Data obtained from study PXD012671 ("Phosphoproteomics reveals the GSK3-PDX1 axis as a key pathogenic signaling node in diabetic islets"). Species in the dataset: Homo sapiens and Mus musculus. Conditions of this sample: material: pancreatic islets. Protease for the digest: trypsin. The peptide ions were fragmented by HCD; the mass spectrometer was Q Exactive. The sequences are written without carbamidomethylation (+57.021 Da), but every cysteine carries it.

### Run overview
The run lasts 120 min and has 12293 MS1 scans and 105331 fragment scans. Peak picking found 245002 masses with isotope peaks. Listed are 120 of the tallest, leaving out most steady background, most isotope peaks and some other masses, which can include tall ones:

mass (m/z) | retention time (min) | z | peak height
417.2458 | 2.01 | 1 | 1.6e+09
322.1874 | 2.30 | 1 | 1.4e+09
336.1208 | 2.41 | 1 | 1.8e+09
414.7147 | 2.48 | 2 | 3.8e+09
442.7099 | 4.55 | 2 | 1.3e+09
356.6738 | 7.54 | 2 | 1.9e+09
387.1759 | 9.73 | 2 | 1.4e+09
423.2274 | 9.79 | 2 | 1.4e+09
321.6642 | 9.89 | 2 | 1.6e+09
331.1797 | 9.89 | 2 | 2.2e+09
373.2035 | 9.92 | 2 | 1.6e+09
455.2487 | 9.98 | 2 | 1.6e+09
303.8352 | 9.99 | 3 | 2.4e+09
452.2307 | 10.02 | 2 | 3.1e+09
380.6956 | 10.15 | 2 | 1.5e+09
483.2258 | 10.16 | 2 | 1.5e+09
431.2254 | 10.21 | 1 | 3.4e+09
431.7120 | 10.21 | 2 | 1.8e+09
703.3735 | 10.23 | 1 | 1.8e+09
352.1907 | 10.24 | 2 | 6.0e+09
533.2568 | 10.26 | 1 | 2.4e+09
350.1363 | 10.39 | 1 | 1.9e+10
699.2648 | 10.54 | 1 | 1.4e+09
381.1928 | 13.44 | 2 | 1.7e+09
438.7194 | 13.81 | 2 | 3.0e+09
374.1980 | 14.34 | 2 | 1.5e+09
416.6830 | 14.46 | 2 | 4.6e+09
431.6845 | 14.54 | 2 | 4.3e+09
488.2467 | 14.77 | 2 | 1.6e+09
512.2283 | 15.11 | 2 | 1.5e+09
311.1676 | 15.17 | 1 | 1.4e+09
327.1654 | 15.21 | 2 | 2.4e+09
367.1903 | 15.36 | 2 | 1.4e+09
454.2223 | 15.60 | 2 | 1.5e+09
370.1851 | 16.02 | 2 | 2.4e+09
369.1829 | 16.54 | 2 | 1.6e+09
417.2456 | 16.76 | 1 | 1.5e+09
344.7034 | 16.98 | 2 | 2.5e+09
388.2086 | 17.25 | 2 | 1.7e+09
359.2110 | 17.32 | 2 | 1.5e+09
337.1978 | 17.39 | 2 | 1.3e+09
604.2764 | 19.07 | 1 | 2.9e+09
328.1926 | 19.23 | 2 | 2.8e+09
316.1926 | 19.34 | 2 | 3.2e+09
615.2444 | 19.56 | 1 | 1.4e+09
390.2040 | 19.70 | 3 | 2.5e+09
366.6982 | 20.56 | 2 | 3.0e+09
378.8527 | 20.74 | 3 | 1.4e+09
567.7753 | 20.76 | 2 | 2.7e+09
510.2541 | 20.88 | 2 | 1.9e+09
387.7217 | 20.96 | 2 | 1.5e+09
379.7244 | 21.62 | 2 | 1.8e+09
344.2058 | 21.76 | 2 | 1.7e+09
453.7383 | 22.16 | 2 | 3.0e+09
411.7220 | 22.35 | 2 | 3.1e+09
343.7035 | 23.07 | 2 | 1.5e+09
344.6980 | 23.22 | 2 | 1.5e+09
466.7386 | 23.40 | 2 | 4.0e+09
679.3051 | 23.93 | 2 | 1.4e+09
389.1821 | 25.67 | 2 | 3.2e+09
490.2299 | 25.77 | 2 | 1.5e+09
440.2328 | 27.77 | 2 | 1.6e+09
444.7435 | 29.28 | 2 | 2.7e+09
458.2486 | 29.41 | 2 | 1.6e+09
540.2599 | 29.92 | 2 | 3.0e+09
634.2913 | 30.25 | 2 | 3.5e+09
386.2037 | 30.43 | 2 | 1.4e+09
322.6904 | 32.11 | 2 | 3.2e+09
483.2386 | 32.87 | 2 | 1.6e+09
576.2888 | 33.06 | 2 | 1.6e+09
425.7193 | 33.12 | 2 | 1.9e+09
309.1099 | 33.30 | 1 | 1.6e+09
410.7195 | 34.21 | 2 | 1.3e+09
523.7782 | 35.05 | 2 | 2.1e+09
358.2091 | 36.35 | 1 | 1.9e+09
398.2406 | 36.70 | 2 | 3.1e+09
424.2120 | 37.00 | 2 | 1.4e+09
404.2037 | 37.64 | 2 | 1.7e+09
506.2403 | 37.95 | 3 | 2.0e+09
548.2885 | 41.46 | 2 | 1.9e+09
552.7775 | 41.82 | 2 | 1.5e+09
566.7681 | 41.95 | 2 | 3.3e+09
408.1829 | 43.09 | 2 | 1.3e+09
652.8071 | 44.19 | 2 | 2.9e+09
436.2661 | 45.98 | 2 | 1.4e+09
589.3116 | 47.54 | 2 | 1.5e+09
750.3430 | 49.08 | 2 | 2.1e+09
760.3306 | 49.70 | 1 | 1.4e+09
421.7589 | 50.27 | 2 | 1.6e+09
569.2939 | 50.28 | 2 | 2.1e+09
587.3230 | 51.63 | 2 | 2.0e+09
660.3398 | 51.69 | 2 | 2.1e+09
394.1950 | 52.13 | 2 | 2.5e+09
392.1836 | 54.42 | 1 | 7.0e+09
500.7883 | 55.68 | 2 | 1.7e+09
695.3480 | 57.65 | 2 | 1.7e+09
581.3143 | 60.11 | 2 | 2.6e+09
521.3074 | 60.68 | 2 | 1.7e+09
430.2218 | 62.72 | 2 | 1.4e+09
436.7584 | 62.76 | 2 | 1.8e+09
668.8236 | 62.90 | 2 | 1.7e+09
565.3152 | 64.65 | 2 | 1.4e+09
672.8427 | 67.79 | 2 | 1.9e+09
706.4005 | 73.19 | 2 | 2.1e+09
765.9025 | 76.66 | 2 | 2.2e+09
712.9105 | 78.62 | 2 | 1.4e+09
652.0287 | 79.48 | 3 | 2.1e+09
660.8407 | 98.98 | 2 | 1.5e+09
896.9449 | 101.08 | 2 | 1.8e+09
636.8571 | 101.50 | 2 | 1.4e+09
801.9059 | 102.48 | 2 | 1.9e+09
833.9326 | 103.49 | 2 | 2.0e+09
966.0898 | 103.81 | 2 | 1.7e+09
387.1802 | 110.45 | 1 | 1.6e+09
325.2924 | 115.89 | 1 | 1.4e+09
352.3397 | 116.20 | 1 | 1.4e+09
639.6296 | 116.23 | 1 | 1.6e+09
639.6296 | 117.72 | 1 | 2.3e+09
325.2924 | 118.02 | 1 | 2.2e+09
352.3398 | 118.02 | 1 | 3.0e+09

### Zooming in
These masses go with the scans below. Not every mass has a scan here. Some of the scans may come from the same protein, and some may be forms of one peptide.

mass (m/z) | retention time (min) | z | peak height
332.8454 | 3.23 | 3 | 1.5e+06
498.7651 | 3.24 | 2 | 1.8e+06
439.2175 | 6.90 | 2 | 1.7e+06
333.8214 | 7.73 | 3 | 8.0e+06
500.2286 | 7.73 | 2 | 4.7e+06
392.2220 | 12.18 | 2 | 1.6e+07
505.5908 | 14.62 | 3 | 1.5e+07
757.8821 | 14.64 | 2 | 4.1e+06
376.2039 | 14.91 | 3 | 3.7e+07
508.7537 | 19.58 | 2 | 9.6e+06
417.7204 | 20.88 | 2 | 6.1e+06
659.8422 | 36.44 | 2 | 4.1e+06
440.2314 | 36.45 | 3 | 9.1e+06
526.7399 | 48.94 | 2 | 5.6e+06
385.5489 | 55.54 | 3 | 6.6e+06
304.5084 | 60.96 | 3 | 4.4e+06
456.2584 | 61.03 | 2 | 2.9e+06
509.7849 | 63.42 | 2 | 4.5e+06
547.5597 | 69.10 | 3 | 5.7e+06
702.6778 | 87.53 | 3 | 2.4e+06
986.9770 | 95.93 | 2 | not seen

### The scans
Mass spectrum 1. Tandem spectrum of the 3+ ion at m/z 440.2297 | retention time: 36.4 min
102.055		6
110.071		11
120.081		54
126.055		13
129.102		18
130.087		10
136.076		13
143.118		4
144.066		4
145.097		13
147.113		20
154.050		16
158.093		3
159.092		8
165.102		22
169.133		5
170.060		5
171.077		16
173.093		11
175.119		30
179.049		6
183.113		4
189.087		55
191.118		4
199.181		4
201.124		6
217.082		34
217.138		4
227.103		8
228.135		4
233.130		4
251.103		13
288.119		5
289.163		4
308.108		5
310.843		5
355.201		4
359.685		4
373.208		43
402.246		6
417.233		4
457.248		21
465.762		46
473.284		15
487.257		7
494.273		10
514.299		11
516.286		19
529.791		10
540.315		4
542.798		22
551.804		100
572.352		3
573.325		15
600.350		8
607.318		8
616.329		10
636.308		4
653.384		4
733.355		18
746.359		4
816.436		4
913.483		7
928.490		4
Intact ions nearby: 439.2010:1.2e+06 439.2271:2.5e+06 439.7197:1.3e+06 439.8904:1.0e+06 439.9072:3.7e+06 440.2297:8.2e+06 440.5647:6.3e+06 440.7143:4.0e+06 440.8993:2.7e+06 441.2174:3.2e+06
Fragment annotation:
- y1, 175.12
- y4, 514.30
- y6++, 417.23
- y7++, 465.76
- y8++, 516.29
- y9++, 551.80
- y10++, 616.33
- b2, 217.08
- b3, 288.12
- y1-NH3, 158.09
- y6-NH3, 816.44
- y7-NH3, 913.48
- y7-NH3++, 457.25
- y9-H2O++, 542.80
- y10-H2O++, 607.32
- a2, 189.09
- internal AT-CO, 145.10
- internal AT, 173.09
- immonium E, 102.06
- immonium Y, 136.08
Likeliest peptide: SEATPYRPLER
Est. probability: 0.99

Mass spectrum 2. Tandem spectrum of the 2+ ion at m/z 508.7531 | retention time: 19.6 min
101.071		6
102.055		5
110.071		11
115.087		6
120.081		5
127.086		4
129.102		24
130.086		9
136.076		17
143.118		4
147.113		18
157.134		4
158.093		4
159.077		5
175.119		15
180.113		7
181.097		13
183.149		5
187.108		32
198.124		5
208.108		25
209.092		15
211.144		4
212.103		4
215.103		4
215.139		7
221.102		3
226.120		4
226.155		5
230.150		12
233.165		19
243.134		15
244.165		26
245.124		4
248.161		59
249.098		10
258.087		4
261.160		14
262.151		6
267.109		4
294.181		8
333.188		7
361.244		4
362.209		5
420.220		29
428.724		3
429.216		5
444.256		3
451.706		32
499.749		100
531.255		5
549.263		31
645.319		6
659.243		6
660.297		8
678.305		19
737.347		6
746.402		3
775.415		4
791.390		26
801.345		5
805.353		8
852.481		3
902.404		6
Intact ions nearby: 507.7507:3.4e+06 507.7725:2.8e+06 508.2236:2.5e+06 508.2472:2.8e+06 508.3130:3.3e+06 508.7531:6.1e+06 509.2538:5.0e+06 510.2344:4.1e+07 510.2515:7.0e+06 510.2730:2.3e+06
Fragment annotation:
- y1, 175.12
- y2, 262.15
- y3, 333.19
- y4, 420.22
- y5, 549.26
- y6, 678.31
- y7, 791.39
- b2, 226.12
- y1-NH3, 158.09
- y2-NH3, 245.12
- y5-H2O, 531.26
- y6-H2O, 660.30
- b2-H2O, 208.11
- b2-NH3, 209.09
- b7-H2O, 737.35
- a1, 101.07
- a2, 198.12
- parent-H2O++, 499.75
- internal SA, 159.08
- internal PL-CO, 183.15
- internal PL, 211.14
- internal LE-CO, 215.14
- internal LE, 243.13
- immonium E, 102.06
Likeliest peptide: QPLEESASR
Est. probability: 0.99

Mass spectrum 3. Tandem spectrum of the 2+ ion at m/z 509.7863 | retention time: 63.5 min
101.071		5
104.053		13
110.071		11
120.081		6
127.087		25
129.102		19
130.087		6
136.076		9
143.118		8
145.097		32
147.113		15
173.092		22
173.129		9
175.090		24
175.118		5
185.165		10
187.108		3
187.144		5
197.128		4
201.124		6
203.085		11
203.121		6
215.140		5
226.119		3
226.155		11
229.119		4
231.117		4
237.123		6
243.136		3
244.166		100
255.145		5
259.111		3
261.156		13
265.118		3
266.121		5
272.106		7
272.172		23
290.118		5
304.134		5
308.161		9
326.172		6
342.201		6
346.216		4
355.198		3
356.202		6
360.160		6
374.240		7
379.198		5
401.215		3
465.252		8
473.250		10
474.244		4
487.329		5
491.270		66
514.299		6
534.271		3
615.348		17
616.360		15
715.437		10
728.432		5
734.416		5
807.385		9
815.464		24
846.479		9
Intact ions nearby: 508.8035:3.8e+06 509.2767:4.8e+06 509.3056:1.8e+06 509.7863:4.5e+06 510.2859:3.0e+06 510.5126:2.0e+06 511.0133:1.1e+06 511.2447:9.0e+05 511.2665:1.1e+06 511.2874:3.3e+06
Fragment annotation:
- y1, 147.11
- y2, 261.16
- y3, 374.24
- y4, 487.33
- y4++, 244.17
- y6, 715.44
- y7, 846.48
- b2, 173.09
- b3, 304.13
- y1-H2O, 129.10
- y1-NH3, 130.09
- a2, 145.10
- internal VEL, 342.20
- internal MVE, 360.16
- immonium M, 104.05
Likeliest peptide: TAMVELINK
Est. probability: 0.99

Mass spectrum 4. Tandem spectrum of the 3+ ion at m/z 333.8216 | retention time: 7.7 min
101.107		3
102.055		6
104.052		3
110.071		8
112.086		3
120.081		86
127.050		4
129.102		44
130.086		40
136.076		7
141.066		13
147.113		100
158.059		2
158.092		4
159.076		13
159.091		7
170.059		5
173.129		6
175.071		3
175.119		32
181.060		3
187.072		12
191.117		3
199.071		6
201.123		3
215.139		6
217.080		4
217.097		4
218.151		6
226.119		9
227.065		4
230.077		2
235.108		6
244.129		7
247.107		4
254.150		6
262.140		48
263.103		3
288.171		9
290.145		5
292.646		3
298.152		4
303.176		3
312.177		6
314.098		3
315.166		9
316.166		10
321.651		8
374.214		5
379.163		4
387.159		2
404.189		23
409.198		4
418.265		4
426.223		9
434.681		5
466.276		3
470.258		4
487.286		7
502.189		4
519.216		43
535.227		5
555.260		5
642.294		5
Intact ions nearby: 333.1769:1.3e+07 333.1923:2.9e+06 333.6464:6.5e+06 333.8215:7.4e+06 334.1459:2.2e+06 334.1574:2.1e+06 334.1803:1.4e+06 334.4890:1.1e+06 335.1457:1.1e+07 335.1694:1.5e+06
Fragment annotation:
- y1, 175.12
- y2, 312.18
- y3, 426.22
- y4, 555.26
- y5, 642.29
- y5++, 321.65
- y6++, 379.16
- y1-NH3, 158.09
- y3-NH3, 409.20
- y7-H2O++, 434.68
- a2, 215.14
- immonium E, 102.06
- immonium H, 110.07
- immonium R-NH3, 112.09
Likeliest peptide: LEDSENHR
Est. probability: 0.90

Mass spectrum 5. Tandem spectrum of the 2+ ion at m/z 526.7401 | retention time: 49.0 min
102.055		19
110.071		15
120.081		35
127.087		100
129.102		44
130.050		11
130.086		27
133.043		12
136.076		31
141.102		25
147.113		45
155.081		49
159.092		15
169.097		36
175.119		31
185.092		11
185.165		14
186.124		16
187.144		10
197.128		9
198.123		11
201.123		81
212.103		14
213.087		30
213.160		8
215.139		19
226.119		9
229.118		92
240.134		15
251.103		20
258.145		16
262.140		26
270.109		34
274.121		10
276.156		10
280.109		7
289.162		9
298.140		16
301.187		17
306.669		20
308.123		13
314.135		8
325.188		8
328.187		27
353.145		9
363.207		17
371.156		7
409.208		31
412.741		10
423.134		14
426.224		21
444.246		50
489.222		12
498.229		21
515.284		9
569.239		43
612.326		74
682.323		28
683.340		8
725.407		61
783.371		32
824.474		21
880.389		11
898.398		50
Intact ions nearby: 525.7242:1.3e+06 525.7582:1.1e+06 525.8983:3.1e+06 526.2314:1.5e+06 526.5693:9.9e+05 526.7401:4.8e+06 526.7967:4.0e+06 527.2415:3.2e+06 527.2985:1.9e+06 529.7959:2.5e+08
Fragment annotation:
- y1, 147.11
- y2, 262.14
- y3, 409.21
- y4, 569.24
- y5, 682.32
- y6, 783.37
- y7, 898.40
- y8++, 498.23
- b2, 155.08
- b3, 270.11
- b4, 371.16
- y1-H2O, 129.10
- y1-NH3, 130.09
- y7-H2O, 880.39
- y8-H2O++, 489.22
- b4-H2O, 353.15
- a2, 127.09
- internal PDT, 314.14
- internal CFD, 423.13
- immonium F, 120.08
- immonium C(cam), 133.04
Likeliest peptide: GPDTLCFDK
Est. probability: 0.99

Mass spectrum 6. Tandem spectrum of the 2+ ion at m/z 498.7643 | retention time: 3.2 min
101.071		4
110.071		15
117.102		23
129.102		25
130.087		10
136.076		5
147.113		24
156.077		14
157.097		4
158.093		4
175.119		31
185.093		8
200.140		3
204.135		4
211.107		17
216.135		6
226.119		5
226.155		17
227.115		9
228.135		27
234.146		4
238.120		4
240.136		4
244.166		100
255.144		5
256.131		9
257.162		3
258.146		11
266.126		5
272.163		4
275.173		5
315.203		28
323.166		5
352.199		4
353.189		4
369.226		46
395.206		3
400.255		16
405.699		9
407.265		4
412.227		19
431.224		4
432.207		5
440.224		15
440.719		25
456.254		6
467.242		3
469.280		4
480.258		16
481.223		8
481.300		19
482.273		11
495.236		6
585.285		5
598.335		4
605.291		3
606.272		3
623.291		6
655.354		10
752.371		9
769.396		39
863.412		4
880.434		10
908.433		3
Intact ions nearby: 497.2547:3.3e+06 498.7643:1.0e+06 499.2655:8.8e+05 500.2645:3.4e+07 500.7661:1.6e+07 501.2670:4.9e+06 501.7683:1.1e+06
Fragment annotation:
- y1, 147.11
- y2, 275.17
- y3, 412.23
- y5, 598.34
- y6, 655.35
- y7, 769.40
- b2, 228.14
- y1-H2O, 129.10
- y1-NH3, 130.09
- y2-H2O, 257.16
- y2-NH3, 258.15
- y3-NH3, 395.21
- y7-NH3, 752.37
- y8-NH3, 880.43
- y8-H2O++, 440.22
- y8-NH3++, 440.72
- b2-NH3, 211.11
- a2, 200.14
- immonium Q, 101.07
- immonium H, 110.07
Likeliest peptide: VQNGSVHQK
Est. probability: 0.99

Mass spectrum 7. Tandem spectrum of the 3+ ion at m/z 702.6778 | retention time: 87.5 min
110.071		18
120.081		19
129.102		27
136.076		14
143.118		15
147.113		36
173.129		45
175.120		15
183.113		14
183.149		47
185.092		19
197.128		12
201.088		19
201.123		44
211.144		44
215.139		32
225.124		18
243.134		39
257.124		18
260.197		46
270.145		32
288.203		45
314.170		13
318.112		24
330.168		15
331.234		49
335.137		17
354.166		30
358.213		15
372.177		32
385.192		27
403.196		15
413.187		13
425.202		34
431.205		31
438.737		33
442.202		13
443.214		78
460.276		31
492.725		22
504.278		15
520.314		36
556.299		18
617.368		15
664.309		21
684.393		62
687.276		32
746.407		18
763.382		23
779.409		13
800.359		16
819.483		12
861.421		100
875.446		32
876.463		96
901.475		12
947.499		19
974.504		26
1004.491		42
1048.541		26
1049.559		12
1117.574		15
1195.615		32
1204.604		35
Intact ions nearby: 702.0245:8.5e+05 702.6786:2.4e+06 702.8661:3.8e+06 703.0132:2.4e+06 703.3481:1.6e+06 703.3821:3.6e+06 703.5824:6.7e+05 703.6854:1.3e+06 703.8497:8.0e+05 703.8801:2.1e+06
Fragment annotation:
- y1, 147.11
- y2, 260.20
- y4, 520.31
- y7, 779.41
- y8, 876.46
- y8++, 438.74
- b6, 687.28
- b7, 800.36
- b12++, 664.31
- y1-H2O, 129.10
- b6-H2O++, 335.14
- b8-H2O++, 442.20
- b9-H2O++, 492.73
- internal TLD, 330.17
- immonium H, 110.07
- immonium Y, 136.08
Likeliest peptide: HSVESM(+15.99)ITTLDPGMAPYIK
Est. probability: 0.90

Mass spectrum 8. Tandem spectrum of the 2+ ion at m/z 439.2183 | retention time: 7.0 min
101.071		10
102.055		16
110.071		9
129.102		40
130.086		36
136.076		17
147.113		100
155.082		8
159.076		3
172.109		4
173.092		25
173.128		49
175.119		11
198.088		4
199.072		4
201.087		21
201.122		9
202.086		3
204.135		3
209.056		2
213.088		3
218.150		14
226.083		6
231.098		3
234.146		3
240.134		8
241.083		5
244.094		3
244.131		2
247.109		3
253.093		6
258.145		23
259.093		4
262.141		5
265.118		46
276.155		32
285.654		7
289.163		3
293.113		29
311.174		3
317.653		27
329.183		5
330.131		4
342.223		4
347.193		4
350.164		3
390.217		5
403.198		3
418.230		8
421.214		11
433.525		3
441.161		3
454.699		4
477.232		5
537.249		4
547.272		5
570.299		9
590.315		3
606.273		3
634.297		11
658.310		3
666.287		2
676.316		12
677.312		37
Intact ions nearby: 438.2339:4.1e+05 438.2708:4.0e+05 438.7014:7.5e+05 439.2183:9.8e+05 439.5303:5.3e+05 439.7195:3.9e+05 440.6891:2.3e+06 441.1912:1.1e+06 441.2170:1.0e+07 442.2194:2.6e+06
Fragment annotation:
- y1, 147.11
- y2, 276.16
- y4, 477.23
- y5, 606.27
- y6, 677.31
- b2, 201.12
- y1-H2O, 129.10
- y1-NH3, 130.09
- y2-H2O, 258.15
- a2, 173.13
- immonium E, 102.06
Likeliest peptide: TVAENSEK
Est. probability: 0.98

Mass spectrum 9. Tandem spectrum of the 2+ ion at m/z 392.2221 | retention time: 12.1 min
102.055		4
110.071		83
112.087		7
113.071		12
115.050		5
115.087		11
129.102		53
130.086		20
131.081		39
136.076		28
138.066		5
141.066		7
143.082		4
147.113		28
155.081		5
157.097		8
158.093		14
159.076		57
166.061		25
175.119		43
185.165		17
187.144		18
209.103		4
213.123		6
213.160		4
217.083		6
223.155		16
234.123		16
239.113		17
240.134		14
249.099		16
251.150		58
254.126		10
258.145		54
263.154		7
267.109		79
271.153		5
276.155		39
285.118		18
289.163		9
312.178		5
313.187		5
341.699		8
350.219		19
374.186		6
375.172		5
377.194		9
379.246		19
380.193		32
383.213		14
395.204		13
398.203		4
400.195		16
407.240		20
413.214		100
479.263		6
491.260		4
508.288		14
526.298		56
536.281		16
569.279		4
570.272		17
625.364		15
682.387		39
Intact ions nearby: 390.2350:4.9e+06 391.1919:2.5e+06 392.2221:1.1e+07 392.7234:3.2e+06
Fragment annotation:
- y1, 147.11
- y2, 276.16
- y3, 413.21
- y4, 526.30
- y5, 625.36
- y5++, 313.19
- y6, 682.39
- y6++, 341.70
- b2, 159.08
- b3, 258.15
- b5, 508.29
- y1-H2O, 129.10
- y1-NH3, 130.09
- y3-H2O, 395.20
- b2-H2O, 141.07
- b3-H2O, 240.13
- a2, 131.08
- parent-H2O++, 383.21
- internal GV, 157.10
- internal VI-CO, 185.17
- internal VI, 213.16
- internal IH-CO, 223.16
- internal HE-CO, 239.11
- internal HE-H2O, 249.10
- internal IH, 251.15
- internal HE, 267.11
- internal VIH, 350.22
- internal IHE, 380.19
- internal GVIH, 407.24
- internal VIHE, 479.26
- immonium E, 102.06
- immonium H, 110.07
Likeliest peptide: TGVIHEK
Est. probability: 0.99

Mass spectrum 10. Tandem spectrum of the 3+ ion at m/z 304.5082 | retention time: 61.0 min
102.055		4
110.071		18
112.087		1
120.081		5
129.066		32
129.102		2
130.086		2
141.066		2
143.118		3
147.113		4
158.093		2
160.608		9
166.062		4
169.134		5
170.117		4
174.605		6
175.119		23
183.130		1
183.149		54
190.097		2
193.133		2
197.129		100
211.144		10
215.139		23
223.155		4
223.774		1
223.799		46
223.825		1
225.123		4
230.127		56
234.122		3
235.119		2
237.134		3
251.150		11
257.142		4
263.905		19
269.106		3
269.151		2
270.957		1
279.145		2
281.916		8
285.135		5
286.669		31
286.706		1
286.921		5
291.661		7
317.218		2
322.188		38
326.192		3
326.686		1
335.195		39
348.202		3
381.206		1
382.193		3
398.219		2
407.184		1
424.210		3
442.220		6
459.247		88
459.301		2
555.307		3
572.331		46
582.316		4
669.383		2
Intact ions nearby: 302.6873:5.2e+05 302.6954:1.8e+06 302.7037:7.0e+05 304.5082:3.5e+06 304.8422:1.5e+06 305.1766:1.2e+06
Fragment annotation:
- y1, 175.12
- y2, 322.19
- y3, 459.25
- y3++, 230.13
- y4, 572.33
- y4++, 286.67
- y5, 669.38
- y5++, 335.20
- y5+++, 223.80
- y1-NH3, 158.09
- y3-NH3, 442.22
- y4-NH3, 555.31
- y5-NH3++, 326.69
- b2-H2O, 225.12
- a1, 102.06
- a2, 215.14
- internal IP-CO, 183.15
- internal IP, 211.14
- internal LH-CO, 223.16
- internal LH, 251.15
- internal HF-CO, 257.14
- internal HF, 285.14
- internal PLH, 348.20
- internal LHF, 398.22
- immonium H, 110.07
- immonium R-NH3, 112.09
- immonium F, 120.08
Likeliest peptide: EIPLHFR
Est. probability: 0.99

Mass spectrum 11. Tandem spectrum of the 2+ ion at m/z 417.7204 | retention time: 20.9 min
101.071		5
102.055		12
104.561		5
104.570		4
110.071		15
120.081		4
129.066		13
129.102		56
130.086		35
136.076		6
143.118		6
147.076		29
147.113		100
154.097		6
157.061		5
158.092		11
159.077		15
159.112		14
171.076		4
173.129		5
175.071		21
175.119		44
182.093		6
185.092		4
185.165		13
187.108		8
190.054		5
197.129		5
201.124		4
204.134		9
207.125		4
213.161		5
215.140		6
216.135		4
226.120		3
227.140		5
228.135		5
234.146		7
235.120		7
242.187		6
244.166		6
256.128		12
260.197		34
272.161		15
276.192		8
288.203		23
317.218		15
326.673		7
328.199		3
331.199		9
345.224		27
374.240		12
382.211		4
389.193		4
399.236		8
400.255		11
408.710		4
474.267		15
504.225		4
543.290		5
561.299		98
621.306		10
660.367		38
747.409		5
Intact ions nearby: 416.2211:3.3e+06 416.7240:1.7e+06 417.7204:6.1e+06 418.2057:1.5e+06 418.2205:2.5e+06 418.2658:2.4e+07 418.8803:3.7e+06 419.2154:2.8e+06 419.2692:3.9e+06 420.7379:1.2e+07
Fragment annotation:
- y1, 175.12
- y2, 288.20
- y3, 345.22
- y4, 474.27
- y5, 561.30
- y6, 660.37
- b2, 175.07
- y1-NH3, 158.09
- y3-NH3, 328.20
- y5-H2O, 543.29
- b2-H2O, 157.06
- b3-H2O, 256.13
- a2, 147.08
- parent-H2O++, 408.71
- immonium E, 102.06
Likeliest peptide: SSVSEGIR
Est. probability: 0.99

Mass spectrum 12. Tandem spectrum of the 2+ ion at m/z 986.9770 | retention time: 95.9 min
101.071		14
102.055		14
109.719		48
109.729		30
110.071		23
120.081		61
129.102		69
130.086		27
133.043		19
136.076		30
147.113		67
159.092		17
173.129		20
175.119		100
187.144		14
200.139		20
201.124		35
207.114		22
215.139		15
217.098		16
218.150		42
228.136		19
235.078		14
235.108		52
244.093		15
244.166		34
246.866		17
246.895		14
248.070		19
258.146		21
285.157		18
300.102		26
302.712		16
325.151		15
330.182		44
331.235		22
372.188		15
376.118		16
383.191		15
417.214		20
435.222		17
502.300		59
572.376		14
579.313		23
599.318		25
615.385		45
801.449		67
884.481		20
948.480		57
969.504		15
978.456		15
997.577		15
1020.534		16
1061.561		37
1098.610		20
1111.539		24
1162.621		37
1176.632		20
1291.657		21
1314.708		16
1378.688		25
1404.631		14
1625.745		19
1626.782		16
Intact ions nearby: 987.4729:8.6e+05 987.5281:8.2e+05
Fragment annotation:
- y1, 147.11
- y2, 218.15
- y3, 331.24
- y5, 502.30
- y6, 615.39
- y8, 801.45
- y9, 948.48
- y10, 1061.56
- y11, 1162.62
- y12, 1291.66
- y13, 1378.69
- y15, 1625.75
- b2, 235.11
- b4, 435.22
- y1-H2O, 129.10
- y1-NH3, 130.09
- y2-H2O, 200.14
- y2-NH3, 201.12
- y9-CH4SO, 884.48
- y11-CH4SO, 1098.61
- b2-H2O, 217.10
- b3-H2O, 330.18
- b4-H2O, 417.21
- a2, 207.11
- parent-NH3++, 978.46
- internal TL-CO, 187.14
- internal TL, 215.14
- internal NI, 228.14
- internal SC, 248.07
- internal LGN, 285.16
- immonium E, 102.06
- immonium F, 120.08
- immonium C(cam), 133.04
Likeliest peptide: FSLSCSETLM(+15.99)GELGNIAK
Est. probability: 0.99

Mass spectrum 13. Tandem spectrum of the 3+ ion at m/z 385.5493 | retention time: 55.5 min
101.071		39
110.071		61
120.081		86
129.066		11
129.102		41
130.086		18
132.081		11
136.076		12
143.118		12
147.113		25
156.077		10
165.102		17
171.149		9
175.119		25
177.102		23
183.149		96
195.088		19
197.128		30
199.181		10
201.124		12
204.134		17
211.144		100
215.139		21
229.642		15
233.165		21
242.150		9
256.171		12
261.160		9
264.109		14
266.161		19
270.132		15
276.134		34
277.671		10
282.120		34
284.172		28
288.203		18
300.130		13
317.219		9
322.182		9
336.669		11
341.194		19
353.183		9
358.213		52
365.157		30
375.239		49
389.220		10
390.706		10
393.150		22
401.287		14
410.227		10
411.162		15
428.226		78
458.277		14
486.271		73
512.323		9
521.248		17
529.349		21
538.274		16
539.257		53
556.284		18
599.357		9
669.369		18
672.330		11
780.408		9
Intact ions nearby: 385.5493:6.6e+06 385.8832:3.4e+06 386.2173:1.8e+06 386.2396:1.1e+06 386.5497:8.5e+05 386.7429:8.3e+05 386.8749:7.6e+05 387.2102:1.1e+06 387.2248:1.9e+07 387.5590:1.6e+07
Fragment annotation:
- y1, 147.11
- y2, 284.17
- y3, 341.19
- y4, 428.23
- y5, 556.28
- y6, 669.37
- b2, 211.14
- b3, 358.21
- b4, 486.27
- b5, 599.36
- y1-H2O, 129.10
- y1-NH3, 130.09
- y2-H2O, 266.16
- y5-H2O, 538.27
- y5-NH3, 539.26
- y5-NH3++, 270.13
- y7-NH3, 780.41
- y7-NH3++, 390.71
- a2, 183.15
- a4, 458.28
- internal GH, 195.09
- internal LF-CO, 233.17
- internal QL, 242.15
- internal LF, 261.16
- internal SGH-H2O, 264.11
- internal FQ, 276.13
- internal SGH, 282.12
- internal LFQ, 389.22
- immonium Q, 101.07
- immonium H, 110.07
- immonium F, 120.08
Likeliest peptide: PLFQLQSGHK
Est. probability: 0.99

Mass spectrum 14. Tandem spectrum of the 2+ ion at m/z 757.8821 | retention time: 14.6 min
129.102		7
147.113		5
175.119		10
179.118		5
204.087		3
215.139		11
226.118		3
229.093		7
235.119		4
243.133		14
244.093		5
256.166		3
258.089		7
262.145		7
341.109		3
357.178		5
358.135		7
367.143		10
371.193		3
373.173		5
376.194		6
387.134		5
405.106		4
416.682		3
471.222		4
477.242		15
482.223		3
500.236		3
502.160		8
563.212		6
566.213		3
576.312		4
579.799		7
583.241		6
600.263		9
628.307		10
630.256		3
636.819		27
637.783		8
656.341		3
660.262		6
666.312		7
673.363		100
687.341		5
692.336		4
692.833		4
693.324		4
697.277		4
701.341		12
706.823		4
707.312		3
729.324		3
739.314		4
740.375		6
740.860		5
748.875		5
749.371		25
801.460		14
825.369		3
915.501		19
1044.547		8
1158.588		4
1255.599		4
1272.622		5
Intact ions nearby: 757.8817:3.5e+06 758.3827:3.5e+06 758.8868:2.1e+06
Fragment annotation:
- y1, 175.12
- y3, 376.19
- y4, 477.24
- y5, 576.31
- y6, 673.36
- y7, 801.46
- y8, 915.50
- y9, 1044.55
- y10, 1158.59
- y10++, 579.80
- y11, 1272.62
- y11++, 636.82
- y12++, 701.34
- b2, 243.13
- b3, 357.18
- b4, 471.22
- b5, 600.26
- y6-NH3, 656.34
- y11-NH3, 1255.60
- y11-NH3++, 628.31
- y12-H2O++, 692.34
- y12-NH3++, 692.83
- b5-NH3, 583.24
- b6-NH3, 697.28
- b7-NH3, 825.37
- a2, 215.14
- parent-H2O++, 748.88
- parent-NH3++, 749.37
- internal NN, 229.09
- internal EN, 244.09
- internal ENN, 358.14
Likeliest peptide: LENNENKPVTNSR
Est. probability: 0.99

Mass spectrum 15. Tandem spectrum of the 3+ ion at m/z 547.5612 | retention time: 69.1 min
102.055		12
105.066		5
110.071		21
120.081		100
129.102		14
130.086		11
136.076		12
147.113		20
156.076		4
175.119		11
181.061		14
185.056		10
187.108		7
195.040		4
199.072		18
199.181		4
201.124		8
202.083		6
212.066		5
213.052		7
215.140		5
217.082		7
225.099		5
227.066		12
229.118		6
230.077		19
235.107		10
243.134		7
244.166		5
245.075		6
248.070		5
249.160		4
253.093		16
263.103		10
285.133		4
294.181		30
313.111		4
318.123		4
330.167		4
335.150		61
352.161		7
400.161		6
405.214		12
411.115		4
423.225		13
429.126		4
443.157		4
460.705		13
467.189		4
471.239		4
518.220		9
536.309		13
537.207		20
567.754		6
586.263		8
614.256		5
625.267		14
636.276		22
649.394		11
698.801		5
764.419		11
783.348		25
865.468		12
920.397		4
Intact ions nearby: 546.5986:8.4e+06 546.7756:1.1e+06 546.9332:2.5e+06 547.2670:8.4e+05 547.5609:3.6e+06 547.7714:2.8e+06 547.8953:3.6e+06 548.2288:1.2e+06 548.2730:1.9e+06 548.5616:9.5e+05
Fragment annotation:
- y1, 175.12
- y2, 335.15
- y4, 537.21
- y5, 636.28
- y6, 783.35
- y7, 920.40
- y7++, 460.71
- y8++, 518.22
- y9++, 567.75
- y10++, 625.27
- y11++, 698.80
- b2, 245.08
- y2-NH3, 318.12
- b2-H2O, 227.07
- a1, 102.06
- a2, 217.08
- internal VS, 187.11
- internal DH-CO, 225.10
- internal DF-CO, 235.11
- internal DH, 253.09
- internal DF, 263.10
- internal HF, 285.13
- internal VDH, 352.16
- internal DHF, 400.16
- internal DVDH, 467.19
- immonium H, 110.07
- immonium F, 120.08
Likeliest peptide: EDFDVDHFVSDCR
Est. probability: 0.99

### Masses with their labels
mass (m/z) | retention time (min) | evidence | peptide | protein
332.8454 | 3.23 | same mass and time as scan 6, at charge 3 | VQNGSVHQK | YTHDF2
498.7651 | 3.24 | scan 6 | VQNGSVHQK | YTHDF2
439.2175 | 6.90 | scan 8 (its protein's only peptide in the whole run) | TVAENSEK | ARHGAP21 (rests on one peptide)
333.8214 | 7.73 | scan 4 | LEDSENHR | ARHGEF7
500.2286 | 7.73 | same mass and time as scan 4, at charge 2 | LEDSENHR | ARHGEF7
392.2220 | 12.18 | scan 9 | TGVIHEK | PRRC1
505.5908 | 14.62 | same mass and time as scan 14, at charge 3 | LENNENKPVTNSR | YTHDF2
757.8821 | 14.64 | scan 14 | LENNENKPVTNSR | YTHDF2
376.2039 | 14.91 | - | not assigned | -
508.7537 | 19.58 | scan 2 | QPLEESASR | MRM3
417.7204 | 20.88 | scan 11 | SSVSEGIR | COG2
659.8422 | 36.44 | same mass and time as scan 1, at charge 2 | SEATPYRPLER | TMEM179B
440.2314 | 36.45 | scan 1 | SEATPYRPLER | TMEM179B
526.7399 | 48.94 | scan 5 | GPDTLCFDK | COG2
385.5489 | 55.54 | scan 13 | PLFQLQSGHK | COG2
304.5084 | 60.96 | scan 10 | EIPLHFR | MMP7
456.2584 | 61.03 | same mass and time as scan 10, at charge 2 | EIPLHFR | MMP7
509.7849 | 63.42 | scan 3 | TAMVELINK | COG2
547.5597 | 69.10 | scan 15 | EDFDVDHFVSDCR | COG2
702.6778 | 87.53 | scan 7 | HSVESM(+15.99)ITTLDPGMAPYIK | PRRC1
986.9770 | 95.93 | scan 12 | FSLSCSETLM(+15.99)GELGNIAK | GDA

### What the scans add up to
- Scans 3, 5, 11, 13 and 15: 5 peptides of Conserved oligomeric Golgi complex subunit 2 (COG2, Q14746). These scans cover residues 11-19, 25-37, 58-66, 104-111 and 614-623 of its 738 residues.
- Scans 6 and 14: 2 peptides of YTH domain-containing family protein 2 (YTHDF2, Q9Y5A9). These scans cover residues 18-26 and 515-527 of its 579 residues.
- Scans 7 and 9: 2 peptides of Protein PRRC1 (PRRC1, Q96M27). These scans cover residues 235-253 and 319-325 of its 445 residues.